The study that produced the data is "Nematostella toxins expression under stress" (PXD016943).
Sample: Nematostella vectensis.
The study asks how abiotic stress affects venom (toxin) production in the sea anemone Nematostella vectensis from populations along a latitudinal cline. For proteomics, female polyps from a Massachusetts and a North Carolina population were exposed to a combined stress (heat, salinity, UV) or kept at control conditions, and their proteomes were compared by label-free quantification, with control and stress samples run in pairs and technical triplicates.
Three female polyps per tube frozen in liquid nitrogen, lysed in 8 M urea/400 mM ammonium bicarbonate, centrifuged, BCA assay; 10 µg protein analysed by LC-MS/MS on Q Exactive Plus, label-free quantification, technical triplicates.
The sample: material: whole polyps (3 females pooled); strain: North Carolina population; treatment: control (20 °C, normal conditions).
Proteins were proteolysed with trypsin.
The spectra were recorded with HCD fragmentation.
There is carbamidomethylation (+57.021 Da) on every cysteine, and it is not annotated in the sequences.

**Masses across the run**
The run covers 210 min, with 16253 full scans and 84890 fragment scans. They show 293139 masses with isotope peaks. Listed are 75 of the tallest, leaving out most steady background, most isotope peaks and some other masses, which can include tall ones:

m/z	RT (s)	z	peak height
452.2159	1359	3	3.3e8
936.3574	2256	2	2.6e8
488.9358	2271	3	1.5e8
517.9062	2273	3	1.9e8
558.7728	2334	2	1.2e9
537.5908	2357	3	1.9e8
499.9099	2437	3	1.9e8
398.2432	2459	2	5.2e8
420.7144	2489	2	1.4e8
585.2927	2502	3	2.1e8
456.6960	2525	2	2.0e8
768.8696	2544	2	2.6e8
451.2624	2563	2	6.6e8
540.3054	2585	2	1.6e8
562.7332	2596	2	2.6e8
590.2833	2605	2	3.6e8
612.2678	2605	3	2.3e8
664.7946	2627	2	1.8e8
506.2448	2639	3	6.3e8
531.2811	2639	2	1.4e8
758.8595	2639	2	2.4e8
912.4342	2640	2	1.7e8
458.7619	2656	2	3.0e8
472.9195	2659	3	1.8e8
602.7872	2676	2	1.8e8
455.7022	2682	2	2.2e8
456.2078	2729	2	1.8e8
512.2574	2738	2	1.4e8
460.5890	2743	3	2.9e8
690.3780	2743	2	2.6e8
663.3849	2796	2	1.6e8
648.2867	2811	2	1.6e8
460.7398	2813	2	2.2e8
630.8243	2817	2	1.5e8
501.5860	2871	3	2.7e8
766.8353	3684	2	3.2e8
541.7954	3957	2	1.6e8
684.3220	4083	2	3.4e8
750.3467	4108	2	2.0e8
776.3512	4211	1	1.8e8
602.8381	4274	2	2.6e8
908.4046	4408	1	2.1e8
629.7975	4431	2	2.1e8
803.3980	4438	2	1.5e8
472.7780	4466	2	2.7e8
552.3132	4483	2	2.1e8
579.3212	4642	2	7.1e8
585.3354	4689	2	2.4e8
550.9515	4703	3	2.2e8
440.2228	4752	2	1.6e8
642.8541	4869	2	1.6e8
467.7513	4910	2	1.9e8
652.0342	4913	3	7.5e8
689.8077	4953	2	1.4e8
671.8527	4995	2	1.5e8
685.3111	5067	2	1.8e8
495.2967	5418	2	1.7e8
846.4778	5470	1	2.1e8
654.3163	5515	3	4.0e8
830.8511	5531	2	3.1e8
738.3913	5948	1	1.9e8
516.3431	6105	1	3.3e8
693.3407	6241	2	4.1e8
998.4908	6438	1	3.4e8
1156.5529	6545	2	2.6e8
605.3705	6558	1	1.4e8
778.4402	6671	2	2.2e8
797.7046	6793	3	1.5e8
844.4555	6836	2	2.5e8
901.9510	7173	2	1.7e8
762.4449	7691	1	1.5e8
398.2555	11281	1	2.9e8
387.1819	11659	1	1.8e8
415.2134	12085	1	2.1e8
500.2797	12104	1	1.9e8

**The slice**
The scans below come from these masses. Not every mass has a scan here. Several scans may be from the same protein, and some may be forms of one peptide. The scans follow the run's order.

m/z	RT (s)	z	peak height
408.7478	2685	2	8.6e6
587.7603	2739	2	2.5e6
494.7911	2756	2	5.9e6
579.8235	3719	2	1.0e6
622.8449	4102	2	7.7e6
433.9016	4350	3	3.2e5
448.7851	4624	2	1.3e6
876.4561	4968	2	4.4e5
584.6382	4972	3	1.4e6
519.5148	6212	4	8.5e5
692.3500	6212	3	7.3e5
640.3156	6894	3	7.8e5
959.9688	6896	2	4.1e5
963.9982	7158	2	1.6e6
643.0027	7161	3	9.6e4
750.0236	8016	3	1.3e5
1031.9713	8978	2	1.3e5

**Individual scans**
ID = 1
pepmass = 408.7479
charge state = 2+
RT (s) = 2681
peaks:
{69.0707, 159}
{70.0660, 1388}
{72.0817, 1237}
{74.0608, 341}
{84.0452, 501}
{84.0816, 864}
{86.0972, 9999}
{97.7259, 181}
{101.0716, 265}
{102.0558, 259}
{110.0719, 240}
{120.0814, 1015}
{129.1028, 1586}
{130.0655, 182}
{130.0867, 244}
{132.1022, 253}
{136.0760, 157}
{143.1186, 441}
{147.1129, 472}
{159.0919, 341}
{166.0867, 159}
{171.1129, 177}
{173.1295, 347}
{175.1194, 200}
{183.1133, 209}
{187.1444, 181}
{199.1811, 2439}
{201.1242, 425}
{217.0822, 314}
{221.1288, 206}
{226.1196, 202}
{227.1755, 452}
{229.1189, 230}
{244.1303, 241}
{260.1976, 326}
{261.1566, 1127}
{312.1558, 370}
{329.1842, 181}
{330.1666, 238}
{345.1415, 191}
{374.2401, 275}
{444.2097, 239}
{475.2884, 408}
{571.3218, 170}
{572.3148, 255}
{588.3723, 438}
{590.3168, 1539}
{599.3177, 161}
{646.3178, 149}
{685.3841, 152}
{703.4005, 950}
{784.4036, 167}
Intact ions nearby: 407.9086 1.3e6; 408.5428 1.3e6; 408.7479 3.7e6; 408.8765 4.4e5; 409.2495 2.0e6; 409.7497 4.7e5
Assigned peaks:
ion	m/z
y1	147.1129
y2	260.1976
y6	588.3723
y7	703.4005
b2	229.1189
y1-H2O	129.1028
y1-NH3	130.0867
y7-H2O	685.3841
a2	201.1242
internal-AV-CO	143.1186
internal-AV	171.1129
internal-SAAV	329.1842
internal-DSAA	345.1415
immonium V	72.0817
immonium K-NH3	84.0816
immonium L/I	86.0972
Best hit: IDSAAVLK
Est. probability: 0.55
Competing matches: LSLELGGK (0.15)
Another sequence also explains some of the peaks.

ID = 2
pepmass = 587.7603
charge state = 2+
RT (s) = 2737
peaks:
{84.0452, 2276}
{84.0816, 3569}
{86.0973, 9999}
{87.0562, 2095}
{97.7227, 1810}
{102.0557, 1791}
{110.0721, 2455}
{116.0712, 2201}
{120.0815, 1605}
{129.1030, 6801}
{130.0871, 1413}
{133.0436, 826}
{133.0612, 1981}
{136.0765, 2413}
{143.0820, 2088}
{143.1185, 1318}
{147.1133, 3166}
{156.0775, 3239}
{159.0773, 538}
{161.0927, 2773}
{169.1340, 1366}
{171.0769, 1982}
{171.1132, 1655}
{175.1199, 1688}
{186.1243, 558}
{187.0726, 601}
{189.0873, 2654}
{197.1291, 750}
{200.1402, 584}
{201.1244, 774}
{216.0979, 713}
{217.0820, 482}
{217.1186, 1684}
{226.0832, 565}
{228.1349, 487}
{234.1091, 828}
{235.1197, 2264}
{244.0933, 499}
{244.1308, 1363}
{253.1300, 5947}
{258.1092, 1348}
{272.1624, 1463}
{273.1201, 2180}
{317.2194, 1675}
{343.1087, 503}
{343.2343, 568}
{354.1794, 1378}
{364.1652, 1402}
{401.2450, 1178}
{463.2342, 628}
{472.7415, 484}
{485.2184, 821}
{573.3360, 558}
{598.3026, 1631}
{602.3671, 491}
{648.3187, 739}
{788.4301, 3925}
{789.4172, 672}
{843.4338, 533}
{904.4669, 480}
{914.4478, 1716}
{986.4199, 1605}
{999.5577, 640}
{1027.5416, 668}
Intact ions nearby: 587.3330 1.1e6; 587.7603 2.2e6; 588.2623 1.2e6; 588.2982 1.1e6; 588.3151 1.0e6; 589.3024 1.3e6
Assigned peaks:
ion	m/z
y1	156.0775
y2	253.1300
y3	354.1794
y4	485.2184
y5	598.3026
y9	986.4199
b2	189.0873
y2-H2O	235.1197
b2-H2O	171.0769
b3-H2O	258.1092
a2	161.0927
immonium E-H2O	84.0452
immonium L/I	86.0973
immonium E	102.0557
immonium H	110.0721
Best hit: STSDGELMTPH
Est. probability: 0.99
Competing matches: nothing close

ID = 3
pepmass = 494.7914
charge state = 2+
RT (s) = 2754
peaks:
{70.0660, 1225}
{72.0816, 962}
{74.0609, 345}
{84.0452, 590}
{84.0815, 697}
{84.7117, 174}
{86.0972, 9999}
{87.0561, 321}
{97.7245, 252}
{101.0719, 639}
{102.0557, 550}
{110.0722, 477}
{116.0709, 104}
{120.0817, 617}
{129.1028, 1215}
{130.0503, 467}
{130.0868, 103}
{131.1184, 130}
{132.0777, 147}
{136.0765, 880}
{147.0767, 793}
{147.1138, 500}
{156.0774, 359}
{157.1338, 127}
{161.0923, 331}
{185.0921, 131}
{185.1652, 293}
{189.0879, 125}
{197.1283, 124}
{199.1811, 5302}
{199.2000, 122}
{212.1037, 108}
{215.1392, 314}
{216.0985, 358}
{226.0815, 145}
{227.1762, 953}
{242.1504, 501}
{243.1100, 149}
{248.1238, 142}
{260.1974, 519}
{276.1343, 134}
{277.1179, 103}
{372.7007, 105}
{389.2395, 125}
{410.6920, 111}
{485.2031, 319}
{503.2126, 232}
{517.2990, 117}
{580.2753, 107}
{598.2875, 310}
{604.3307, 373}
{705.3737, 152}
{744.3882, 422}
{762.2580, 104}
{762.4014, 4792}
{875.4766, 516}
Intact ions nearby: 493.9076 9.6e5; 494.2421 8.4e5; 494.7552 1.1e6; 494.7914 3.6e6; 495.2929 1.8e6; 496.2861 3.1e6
Assigned peaks:
ion	m/z
y1	147.1138
y2	260.1974
y3	389.2395
y5	517.2990
y6	604.3307
y7	705.3737
y8	762.4014
y9	875.4766
b2	227.1762
y1-H2O	129.1028
y1-NH3	130.0868
y8-H2O	744.3882
y8-H2O(2+)	372.7007
a2	199.1811
internal-TS-CO	161.0923
internal-TS	189.0879
internal-SGA	216.0985
immonium T	74.0609
immonium E-H2O	84.0452
immonium K-NH3	84.0815
immonium L/I	86.0972
immonium E	102.0557
Best hit: LIGTSGAELK
Est. probability: 0.99
Competing matches: nothing close

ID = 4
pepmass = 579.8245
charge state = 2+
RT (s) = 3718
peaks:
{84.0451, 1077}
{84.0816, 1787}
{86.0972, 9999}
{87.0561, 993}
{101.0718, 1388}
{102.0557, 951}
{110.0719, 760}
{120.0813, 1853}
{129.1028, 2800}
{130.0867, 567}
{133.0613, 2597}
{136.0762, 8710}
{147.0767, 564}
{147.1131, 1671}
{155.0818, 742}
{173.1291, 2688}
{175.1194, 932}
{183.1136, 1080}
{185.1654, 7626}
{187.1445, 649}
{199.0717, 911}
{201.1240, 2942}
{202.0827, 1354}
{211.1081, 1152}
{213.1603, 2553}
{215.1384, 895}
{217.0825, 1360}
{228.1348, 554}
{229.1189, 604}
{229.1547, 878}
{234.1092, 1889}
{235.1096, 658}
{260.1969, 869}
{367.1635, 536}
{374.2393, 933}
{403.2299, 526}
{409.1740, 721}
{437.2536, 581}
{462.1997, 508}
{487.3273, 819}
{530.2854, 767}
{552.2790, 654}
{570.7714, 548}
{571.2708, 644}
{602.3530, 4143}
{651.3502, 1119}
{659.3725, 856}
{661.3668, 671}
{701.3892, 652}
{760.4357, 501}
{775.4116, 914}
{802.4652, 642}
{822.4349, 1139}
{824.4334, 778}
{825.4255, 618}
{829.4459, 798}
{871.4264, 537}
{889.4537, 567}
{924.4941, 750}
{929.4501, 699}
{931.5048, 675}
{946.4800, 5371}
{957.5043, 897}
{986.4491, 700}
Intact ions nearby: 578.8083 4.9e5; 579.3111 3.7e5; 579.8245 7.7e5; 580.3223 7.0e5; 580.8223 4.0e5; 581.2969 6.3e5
Assigned peaks:
ion	m/z
y1	147.1131
y2	260.1969
y3	374.2393
y4	487.3273
y6	775.4116
y7	889.4537
y8	946.4800
y9(2+)	530.2854
b2	213.1603
y1-H2O	129.1028
y1-NH3	130.0867
y8-NH3	929.4501
a2	185.1654
immonium Q-NH3	84.0451
immonium K-NH3	84.0816
immonium L/I	86.0972
immonium N	87.0561
immonium Q	101.0718
Best hit: VLGNCQLNLK
Est. probability: 0.99
Competing matches: nothing close

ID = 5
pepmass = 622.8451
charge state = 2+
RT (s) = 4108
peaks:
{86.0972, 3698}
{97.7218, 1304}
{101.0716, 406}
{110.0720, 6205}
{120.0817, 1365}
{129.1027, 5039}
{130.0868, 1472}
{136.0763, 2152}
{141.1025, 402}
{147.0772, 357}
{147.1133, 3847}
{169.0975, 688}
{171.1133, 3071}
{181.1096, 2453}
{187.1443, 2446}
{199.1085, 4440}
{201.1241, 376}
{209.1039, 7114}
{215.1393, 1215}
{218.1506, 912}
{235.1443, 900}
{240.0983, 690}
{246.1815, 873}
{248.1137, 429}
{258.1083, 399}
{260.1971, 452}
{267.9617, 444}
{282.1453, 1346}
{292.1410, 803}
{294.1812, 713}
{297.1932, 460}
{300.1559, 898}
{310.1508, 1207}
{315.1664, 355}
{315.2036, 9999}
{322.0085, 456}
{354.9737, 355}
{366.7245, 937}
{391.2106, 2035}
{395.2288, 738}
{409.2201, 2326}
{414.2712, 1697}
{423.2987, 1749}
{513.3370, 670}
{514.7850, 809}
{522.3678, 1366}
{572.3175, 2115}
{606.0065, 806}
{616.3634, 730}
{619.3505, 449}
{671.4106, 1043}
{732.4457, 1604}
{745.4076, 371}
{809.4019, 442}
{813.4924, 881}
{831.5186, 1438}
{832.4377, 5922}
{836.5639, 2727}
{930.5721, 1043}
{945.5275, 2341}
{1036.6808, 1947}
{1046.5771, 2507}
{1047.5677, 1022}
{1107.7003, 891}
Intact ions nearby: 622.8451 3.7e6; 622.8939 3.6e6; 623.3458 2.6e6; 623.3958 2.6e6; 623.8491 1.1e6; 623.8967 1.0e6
Assigned peaks:
ion	m/z
y1	147.1133
y2	246.1815
y5	616.3634
y6	745.4076
y7	832.4377
y8	945.5275
y9	1046.5771
y10(2+)	572.3175
b2	199.1085
b3	300.1559
y1-H2O	129.1027
y1-NH3	130.0868
y9-H2O(2+)	514.7850
b3-H2O	282.1453
b4-H2O	395.2288
a2	171.1133
immonium L/I	86.0972
immonium Q	101.0716
Best hit: TPTISEEQLVK
Est. probability: 0.99
Competing matches: nothing close

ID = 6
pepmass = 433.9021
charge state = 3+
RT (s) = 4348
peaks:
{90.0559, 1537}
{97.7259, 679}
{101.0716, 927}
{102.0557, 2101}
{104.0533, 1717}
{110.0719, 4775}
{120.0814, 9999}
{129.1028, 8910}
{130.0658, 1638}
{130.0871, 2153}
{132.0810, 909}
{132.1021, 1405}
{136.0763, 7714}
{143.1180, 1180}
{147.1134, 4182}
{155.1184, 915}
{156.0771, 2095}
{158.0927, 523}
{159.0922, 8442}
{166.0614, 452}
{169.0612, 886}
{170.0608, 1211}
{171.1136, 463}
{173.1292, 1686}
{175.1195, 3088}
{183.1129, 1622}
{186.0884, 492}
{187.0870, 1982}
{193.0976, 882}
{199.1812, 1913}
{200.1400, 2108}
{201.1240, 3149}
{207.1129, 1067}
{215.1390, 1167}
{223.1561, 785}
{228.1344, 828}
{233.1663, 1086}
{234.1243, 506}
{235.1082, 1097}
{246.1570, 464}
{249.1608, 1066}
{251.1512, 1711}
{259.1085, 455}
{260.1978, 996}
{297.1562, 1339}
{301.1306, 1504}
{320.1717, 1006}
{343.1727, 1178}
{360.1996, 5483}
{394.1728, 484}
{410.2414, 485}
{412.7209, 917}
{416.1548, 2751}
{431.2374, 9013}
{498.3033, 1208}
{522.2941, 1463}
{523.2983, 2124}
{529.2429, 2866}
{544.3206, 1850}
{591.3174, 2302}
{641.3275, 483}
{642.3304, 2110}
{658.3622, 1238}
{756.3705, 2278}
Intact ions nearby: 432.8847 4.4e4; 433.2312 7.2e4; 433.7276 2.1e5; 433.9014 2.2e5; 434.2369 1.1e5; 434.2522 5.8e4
Assigned peaks:
ion	m/z
y1	175.1195
y2	246.1570
y3	360.1996
y4	431.2374
y5	544.3206
y6	658.3622
b2	301.1306
b3	416.1548
b4	529.2429
b5	642.3304
b6	756.3705
y1-NH3	158.0927
y3-NH3	343.1727
immonium H	110.0719
immonium Y	136.0763
Best hit: YHDLLNIANAR
Est. probability: 0.99
Competing matches: nothing close

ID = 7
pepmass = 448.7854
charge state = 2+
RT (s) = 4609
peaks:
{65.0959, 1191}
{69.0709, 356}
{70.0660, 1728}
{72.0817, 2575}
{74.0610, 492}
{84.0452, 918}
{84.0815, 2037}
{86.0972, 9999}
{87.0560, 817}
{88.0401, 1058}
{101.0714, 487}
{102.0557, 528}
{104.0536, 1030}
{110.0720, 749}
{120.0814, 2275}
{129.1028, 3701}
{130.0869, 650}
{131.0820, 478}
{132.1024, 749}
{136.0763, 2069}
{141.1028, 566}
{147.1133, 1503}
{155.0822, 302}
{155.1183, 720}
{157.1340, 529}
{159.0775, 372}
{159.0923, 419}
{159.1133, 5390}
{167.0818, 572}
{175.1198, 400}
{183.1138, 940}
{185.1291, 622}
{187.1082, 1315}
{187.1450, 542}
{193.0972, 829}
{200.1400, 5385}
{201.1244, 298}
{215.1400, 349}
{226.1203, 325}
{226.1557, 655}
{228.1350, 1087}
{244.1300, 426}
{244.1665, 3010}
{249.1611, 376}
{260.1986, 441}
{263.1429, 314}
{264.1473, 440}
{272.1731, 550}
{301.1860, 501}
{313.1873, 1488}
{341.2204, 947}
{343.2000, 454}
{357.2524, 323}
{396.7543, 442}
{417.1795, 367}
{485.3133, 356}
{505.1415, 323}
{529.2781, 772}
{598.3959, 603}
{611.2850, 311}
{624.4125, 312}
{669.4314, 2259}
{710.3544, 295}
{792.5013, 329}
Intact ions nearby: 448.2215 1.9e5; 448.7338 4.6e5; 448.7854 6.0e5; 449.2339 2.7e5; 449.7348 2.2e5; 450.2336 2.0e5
Assigned peaks:
ion	m/z
y1	147.1133
y2	244.1665
y3	357.2524
y4	485.3133
y5	598.3959
y6	669.4314
b2	228.1350
y1-H2O	129.1028
y1-NH3	130.0869
y2-H2O	226.1557
a1	87.0560
a2	200.1400
internal-AIQ	313.1873
immonium P	70.0660
immonium Q-NH3	84.0452
immonium K-NH3	84.0815
immonium L/I	86.0972
immonium Q	101.0714
Best hit: NIAIQLPK
Est. probability: 0.99
Competing matches: nothing close

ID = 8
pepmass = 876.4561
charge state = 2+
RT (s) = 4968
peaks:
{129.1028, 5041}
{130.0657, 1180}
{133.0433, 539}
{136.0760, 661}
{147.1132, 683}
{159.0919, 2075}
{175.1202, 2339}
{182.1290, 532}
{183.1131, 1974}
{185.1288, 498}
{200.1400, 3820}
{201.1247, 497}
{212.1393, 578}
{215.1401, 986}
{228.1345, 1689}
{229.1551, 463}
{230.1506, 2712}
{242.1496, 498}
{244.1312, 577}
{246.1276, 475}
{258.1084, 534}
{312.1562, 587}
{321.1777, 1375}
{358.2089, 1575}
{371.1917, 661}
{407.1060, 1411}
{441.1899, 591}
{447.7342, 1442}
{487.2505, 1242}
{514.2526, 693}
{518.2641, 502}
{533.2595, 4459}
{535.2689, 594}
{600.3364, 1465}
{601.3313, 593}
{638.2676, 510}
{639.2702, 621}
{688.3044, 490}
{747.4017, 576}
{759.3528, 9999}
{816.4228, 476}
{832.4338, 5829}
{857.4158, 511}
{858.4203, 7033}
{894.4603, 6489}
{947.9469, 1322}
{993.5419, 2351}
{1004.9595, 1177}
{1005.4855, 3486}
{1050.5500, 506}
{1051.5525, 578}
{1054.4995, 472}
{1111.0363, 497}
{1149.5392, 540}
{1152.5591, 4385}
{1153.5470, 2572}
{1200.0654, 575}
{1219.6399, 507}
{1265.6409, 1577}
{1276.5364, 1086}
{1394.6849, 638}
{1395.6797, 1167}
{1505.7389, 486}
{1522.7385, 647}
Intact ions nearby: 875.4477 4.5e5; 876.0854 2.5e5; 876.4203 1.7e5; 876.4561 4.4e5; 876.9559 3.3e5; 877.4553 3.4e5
Assigned peaks:
ion	m/z
y1	147.1132
y3	321.1777
y5	533.2595
y7	759.3528
y8	858.4203
y9	1005.4855
y10	1152.5591
y11	1265.6409
y12	1394.6849
y13	1522.7385
b2	230.1506
b3	358.2089
b4	487.2505
b5	600.3364
b6	747.4017
b8	993.5419
b10	1219.6399
y1-H2O	129.1028
b2-H2O	212.1393
internal-QE	258.1084
internal-QEI	371.1917
internal-QEIF	518.2641
Best hit: TKQEIFFVPEPDSSK
Est. probability: 0.99
Competing matches: nothing close

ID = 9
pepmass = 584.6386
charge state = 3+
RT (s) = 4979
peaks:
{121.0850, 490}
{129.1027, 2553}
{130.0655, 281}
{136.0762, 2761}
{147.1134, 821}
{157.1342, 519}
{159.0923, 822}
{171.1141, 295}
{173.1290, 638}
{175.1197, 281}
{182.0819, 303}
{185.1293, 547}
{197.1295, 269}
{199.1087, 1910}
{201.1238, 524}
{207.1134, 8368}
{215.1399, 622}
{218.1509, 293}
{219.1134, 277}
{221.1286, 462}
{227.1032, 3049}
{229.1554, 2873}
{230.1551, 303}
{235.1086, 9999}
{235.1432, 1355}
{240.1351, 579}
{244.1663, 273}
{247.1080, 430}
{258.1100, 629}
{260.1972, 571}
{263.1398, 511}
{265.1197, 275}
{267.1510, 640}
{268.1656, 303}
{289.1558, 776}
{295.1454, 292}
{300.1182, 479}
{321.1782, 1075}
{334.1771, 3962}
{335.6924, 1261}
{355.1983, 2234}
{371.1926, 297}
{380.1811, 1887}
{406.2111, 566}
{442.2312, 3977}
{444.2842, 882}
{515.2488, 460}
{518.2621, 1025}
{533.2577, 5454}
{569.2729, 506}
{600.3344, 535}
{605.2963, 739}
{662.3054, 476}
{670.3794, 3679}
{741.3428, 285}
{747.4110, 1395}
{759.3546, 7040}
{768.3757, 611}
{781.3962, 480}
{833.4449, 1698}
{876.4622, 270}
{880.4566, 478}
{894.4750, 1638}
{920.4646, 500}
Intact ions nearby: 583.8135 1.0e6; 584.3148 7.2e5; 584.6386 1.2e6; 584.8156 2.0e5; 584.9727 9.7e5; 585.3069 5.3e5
The same neutral mass as scan 8, in a different charge state and at about the same time. Recurring here: that scan's b5, b6, y1, y3, y5 and y7.
Assigned peaks:
ion	m/z
y1	147.1134
y3	321.1782
y5	533.2577
y6	662.3054
y7	759.3546
y7(2+)	380.1811
b5	600.3344
b6	747.4110
b7	894.4750
y1-H2O	129.1027
y5-H2O	515.2488
y7-H2O	741.3428
b7-H2O	876.4622
internal-PDS	300.1182
internal-QEI	371.1926
internal-QEIF	518.2621
Best hit: TKQEIFFVPEPDSSK
Est. probability: 0.99
Competing matches: nothing close

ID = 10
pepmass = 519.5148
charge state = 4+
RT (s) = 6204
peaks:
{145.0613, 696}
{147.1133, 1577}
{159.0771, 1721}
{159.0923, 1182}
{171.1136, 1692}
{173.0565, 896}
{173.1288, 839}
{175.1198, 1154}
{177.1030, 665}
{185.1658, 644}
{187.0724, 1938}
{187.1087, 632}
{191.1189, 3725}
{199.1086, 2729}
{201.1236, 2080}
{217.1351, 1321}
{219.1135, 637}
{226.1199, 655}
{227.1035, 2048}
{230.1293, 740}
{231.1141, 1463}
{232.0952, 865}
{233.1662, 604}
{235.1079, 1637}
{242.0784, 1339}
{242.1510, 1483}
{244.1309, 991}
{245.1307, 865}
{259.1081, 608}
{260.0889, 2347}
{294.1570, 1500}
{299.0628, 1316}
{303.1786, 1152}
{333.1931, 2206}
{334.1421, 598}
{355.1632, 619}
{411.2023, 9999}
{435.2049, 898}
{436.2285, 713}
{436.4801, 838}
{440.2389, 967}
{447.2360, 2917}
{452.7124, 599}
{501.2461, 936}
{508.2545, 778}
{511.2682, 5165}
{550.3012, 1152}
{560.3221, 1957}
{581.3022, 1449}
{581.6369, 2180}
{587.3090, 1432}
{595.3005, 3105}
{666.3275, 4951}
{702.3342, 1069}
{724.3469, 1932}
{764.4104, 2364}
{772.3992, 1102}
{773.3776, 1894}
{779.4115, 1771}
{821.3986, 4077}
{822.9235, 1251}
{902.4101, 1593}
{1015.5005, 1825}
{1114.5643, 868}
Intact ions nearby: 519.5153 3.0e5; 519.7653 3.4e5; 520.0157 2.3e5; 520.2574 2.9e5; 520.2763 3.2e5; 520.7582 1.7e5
Assigned peaks:
ion	m/z
y1	175.1198
y2	303.1786
y3	440.2389
y4	587.3090
y4(2+)	294.1570
y5	702.3342
y6	773.3776
y7	902.4101
y8	1015.5005
y8(2+)	508.2545
y9	1114.5643
y13(2+)	772.3992
y14(2+)	822.9235
y15(3+)	581.3022
y15(4+)	436.2285
b2	187.0724
b3	334.1421
a2	159.0771
y15(4+) iso1	436.4801
y15(3+) iso1	581.6369
Best hit: ADFPTSVDKVLEADFHQR
Est. probability: 0.99
Competing matches: nothing close

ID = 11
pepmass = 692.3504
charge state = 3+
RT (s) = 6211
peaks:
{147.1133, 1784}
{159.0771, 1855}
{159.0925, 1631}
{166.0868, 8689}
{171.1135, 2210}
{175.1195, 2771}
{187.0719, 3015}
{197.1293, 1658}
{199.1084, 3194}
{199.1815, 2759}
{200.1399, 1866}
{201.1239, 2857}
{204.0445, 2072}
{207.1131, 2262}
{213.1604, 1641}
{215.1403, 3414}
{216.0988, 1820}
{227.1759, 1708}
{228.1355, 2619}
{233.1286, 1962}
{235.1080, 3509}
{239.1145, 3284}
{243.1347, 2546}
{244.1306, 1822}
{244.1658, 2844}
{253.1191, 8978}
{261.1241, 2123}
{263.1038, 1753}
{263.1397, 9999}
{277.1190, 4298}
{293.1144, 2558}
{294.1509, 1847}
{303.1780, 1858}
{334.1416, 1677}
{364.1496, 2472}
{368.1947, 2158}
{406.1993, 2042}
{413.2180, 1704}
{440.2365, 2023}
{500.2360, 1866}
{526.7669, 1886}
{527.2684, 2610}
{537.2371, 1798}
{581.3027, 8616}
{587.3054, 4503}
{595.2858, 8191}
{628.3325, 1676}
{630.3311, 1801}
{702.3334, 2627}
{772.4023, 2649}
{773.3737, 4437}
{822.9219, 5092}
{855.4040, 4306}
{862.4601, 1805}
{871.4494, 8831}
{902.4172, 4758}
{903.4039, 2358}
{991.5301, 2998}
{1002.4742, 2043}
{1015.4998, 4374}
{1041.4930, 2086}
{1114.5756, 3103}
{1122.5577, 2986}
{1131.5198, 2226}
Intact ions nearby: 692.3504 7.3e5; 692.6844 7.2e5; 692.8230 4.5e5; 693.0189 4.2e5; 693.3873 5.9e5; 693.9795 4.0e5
The same neutral mass as scan 10, at another charge and at about the same time. The peaks in common include scan 10's y5, y6, y7, y8, y9, y13(2+), y14(2+) and y15(3+).
Assigned peaks:
ion	m/z
y1	175.1195
y2	303.1780
y3	440.2365
y4	587.3054
y5	702.3334
y6	773.3737
y7	902.4172
y8	1015.4998
y9	1114.5756
y13(2+)	772.4023
y14(2+)	822.9219
y15(2+)	871.4494
y15(3+)	581.3027
b2	187.0719
b3	334.1416
a2	159.0771
internal-PTSVD	500.2360
internal-PTSVDK	628.3325
Best hit: ADFPTSVDKVLEADFHQR
Est. probability: 0.99
Competing matches: nothing close

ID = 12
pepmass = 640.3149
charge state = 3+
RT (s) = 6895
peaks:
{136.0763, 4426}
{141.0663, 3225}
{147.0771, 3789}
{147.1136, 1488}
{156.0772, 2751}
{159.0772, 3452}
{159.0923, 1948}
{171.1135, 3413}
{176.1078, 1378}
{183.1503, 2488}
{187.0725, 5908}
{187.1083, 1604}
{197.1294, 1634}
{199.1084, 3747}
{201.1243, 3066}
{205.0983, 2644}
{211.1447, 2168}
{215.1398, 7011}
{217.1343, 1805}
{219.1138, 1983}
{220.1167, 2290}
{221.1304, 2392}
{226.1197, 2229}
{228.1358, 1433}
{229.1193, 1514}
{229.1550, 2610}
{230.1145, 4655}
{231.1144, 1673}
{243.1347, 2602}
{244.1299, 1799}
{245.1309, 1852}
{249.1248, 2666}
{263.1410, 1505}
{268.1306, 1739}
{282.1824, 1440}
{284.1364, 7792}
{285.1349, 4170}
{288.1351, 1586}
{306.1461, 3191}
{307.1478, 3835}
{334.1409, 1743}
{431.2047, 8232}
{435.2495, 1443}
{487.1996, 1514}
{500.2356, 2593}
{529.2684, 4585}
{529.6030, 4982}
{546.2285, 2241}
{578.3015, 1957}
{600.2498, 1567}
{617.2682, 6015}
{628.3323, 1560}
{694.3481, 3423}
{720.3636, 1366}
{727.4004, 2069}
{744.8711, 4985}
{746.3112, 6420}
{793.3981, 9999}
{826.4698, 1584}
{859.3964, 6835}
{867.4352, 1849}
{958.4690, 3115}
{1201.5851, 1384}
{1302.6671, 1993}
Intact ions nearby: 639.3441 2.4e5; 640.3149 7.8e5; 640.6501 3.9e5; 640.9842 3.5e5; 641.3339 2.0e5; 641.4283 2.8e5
Against scan 11, this peptide measures about 156.11 Da lighter. The peaks in common include that scan's b2 and b3. Shifted by that mass: that scan's y2 to 147.0771 (y1 here), y3 to 284.1364 (y2 here), y4 to 431.2047 (y3 here), y5 to 546.2285 (y4 here), y6 to 617.2682 (y5 here).
Assigned peaks:
ion	m/z
y1	147.0771
y2	284.1364
y3	431.2047
y4	546.2285
y5	617.2682
y6	746.3112
y7	859.3964
y8	958.4690
y10	1201.5851
y12(2+)	694.3481
y14(2+)	793.3981
y14(3+)	529.2684
b2	187.0725
b3	334.1409
b12	1302.6671
b14(2+)	744.8711
y5-NH3	600.2498
b11-H2O(2+)	578.3015
a2	159.0772
a3	306.1461
internal-PT-CO	171.1135
internal-SV	187.1083
internal-PT	199.1084
internal-LE-CO	215.1398
internal-FP-CO	217.1343
internal-LE	243.1347
internal-DK	244.1299
internal-FP	245.1309
internal-FH	285.1349
internal-PTSVD	500.2356
internal-PTSVDK	628.3323
y14(3+) iso1	529.6030
Best hit: ADFPTSVDKVLEADFHQ
Est. probability: 0.99
Competing matches: nothing close

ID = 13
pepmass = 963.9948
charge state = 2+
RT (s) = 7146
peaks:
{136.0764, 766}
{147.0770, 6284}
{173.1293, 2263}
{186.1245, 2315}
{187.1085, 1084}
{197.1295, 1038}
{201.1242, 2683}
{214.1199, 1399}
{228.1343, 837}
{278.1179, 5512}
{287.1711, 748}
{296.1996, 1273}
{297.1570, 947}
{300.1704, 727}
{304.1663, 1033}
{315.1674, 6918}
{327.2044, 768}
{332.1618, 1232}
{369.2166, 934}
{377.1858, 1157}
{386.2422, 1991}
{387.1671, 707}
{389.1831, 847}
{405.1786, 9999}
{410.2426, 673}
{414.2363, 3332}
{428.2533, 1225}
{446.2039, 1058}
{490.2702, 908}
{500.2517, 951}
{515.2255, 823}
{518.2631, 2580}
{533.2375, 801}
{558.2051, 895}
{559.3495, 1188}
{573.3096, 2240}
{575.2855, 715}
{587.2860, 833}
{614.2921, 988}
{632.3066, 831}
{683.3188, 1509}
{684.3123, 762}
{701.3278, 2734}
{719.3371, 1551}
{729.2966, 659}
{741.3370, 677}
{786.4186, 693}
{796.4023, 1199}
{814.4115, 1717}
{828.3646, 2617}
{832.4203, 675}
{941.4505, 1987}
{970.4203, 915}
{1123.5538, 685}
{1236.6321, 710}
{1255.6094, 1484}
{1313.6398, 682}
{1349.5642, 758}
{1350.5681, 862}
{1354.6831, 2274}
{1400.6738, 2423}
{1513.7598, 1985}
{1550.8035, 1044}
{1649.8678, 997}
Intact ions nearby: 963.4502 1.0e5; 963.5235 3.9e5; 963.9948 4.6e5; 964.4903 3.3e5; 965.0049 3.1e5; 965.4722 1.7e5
Assigned peaks:
ion	m/z
y1	147.0770
y2	278.1179
y3	377.1858
y5	573.3096
y11	1313.6398
y12	1400.6738
y13	1513.7598
b2	201.1242
b3	315.1674
b4	414.2363
b11	1255.6094
b12	1354.6831
b14	1550.8035
b15	1649.8678
b3-H2O	297.1570
a2	173.1293
a3	287.1711
a4	386.2422
internal-NV-CO	186.1245
internal-VP	197.1295
internal-NV	214.1199
internal-LN	228.1343
internal-VPV	296.1996
internal-LNV	327.2044
Best hit: SLNVLSNNEFHVPVVMQ
Est. probability: 0.99
Competing matches: nothing close

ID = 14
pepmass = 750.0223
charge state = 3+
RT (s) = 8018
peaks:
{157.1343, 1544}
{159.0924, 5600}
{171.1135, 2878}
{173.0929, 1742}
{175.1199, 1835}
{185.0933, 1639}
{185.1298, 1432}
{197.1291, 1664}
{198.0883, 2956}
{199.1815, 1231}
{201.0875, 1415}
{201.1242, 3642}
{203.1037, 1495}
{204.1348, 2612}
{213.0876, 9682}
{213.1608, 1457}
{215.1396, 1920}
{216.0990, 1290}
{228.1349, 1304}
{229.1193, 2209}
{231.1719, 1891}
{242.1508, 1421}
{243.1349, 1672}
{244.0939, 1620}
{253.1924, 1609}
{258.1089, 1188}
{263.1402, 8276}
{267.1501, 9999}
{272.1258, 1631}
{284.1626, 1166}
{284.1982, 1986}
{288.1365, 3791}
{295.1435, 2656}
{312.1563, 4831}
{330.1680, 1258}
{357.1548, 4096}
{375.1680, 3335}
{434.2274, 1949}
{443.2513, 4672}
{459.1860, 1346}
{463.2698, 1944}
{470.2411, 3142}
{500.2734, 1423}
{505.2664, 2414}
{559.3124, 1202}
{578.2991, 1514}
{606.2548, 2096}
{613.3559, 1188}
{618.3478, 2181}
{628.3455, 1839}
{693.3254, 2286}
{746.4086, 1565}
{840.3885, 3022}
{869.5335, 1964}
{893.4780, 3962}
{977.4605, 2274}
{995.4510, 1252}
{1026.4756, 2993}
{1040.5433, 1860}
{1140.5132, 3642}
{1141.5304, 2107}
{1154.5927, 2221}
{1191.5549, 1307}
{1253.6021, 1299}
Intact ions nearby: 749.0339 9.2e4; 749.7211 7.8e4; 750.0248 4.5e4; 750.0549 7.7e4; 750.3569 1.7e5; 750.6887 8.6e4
Assigned peaks:
ion	m/z
y2	204.1348
y4	463.2698
y5	578.2991
y6	693.3254
y7	840.3885
y8	1026.4756
y9	1140.5132
y10	1253.6021
y16(2+)	977.4605
b2	295.1435
b8	995.4510
a2	267.1501
internal-DMK	375.1680
immonium W	159.0924
Best hit: FFTEQDNLLNWFDDMKGK
Est. probability: 0.99
Competing matches: nothing close

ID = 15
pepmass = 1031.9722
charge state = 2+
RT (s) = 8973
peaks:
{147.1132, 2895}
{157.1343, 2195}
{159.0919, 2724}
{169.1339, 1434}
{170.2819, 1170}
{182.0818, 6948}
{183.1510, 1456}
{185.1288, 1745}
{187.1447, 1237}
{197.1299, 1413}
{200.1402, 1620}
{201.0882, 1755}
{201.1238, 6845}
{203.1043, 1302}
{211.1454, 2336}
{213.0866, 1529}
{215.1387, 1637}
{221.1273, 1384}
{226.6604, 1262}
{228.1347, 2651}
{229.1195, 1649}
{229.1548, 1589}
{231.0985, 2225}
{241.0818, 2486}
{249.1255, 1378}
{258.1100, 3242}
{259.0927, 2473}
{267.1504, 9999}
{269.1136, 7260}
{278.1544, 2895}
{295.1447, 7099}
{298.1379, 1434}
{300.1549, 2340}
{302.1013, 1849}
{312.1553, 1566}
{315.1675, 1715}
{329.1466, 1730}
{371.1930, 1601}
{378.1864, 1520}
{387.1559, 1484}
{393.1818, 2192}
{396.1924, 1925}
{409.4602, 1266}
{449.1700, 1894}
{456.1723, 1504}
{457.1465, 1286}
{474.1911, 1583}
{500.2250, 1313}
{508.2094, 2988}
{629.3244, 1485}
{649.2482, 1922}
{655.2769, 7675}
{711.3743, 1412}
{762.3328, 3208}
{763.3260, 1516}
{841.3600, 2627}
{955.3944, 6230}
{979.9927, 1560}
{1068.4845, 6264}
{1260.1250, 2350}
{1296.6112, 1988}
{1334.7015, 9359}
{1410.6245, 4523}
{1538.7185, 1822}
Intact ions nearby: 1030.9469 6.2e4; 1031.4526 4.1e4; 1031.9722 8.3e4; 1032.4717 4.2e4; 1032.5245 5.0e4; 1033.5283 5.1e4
Relative to scan 14, the neutral mass is about 185.12 Da lighter. Shared peaks include that scan's b2. Shifted by that mass: that scan's y4 to 278.1544 (y2 here), y5 to 393.1818 (y3 here), y6 to 508.2094 (y4 here), y7 to 655.2769 (y5 here), y8 to 841.3600 (y6 here).
Assigned peaks:
ion	m/z
y1	147.1132
y2	278.1544
y3	393.1818
y4	508.2094
y5	655.2769
y6	841.3600
y7	955.3944
y8	1068.4845
b2	295.1447
b3	396.1924
b3-H2O	378.1864
a2	267.1504
immonium W	159.0919
Best hit: FFTEQDNLLNWFDDMK
Est. probability: 0.99
Competing matches: nothing close

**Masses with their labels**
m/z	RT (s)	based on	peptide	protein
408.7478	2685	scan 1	IDSAAVLK (uncertain)	Dolichyl-diphosphooligosaccharide--protein glycosyltransferase subunit 2 (A7SI16), if the peptide is right
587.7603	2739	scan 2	STSDGELMTPH	Dolichyl-diphosphooligosaccharide--protein glycosyltransferase subunit 2 (A7SI16)
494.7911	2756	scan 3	LIGTSGAELK	Dolichyl-diphosphooligosaccharide--protein glycosyltransferase subunit 2 (A7SI16)
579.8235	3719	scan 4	VLGNCQLNLK	Dolichyl-diphosphooligosaccharide--protein glycosyltransferase subunit 2 (A7SI16)
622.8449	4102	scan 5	TPTISEEQLVK	Dolichyl-diphosphooligosaccharide--protein glycosyltransferase subunit 2 (A7SI16)
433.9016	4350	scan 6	YHDLLNIANAR	Uncharacterized protein (A7T2A8)
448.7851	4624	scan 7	NIAIQLPK	Dolichyl-diphosphooligosaccharide--protein glycosyltransferase subunit 2 (A7SI16)
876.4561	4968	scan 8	TKQEIFFVPEPDSSK	Dolichyl-diphosphooligosaccharide--protein glycosyltransferase subunit 2 (A7SI16)
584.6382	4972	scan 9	TKQEIFFVPEPDSSK	Dolichyl-diphosphooligosaccharide--protein glycosyltransferase subunit 2 (A7SI16)
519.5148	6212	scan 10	ADFPTSVDKVLEADFHQR	Dolichyl-diphosphooligosaccharide--protein glycosyltransferase subunit 2 (A7SI16)
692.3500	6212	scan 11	ADFPTSVDKVLEADFHQR	Dolichyl-diphosphooligosaccharide--protein glycosyltransferase subunit 2 (A7SI16)
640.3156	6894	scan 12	ADFPTSVDKVLEADFHQ	Dolichyl-diphosphooligosaccharide--protein glycosyltransferase subunit 2 (A7SI16)
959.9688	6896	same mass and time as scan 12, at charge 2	ADFPTSVDKVLEADFHQ	Dolichyl-diphosphooligosaccharide--protein glycosyltransferase subunit 2 (A7SI16)
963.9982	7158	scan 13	SLNVLSNNEFHVPVVMQ	Dolichyl-diphosphooligosaccharide--protein glycosyltransferase subunit 2 (A7SI16)
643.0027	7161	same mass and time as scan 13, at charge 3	SLNVLSNNEFHVPVVMQ	Dolichyl-diphosphooligosaccharide--protein glycosyltransferase subunit 2 (A7SI16)
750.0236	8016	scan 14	FFTEQDNLLNWFDDMKGK	Uncharacterized protein (A7T2A8)
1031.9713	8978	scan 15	FFTEQDNLLNWFDDMK	Uncharacterized protein (A7T2A8)

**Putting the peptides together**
- Scans 2, 3, 4, 5, 7, 8, 9, 10, 11, 12 and 13: 9 peptides of Dolichyl-diphosphooligosaccharide--protein glycosyltransferase subunit 2 (NEMVEDRAFT_v1g245416, A7SI16). These scans cover residues 95-104, 165-172, 224-234, 257-273, 377-386, 416-433, 442-452 and 463-477 of its 652 residues. Scan 1 may belong here too.
- Scans 6, 14 and 15: 3 peptides of Uncharacterized protein (NEMVEDRAFT_v1g221291, A7T2A8). These scans cover residues 375-385 and 619-636 of its 1459 residues.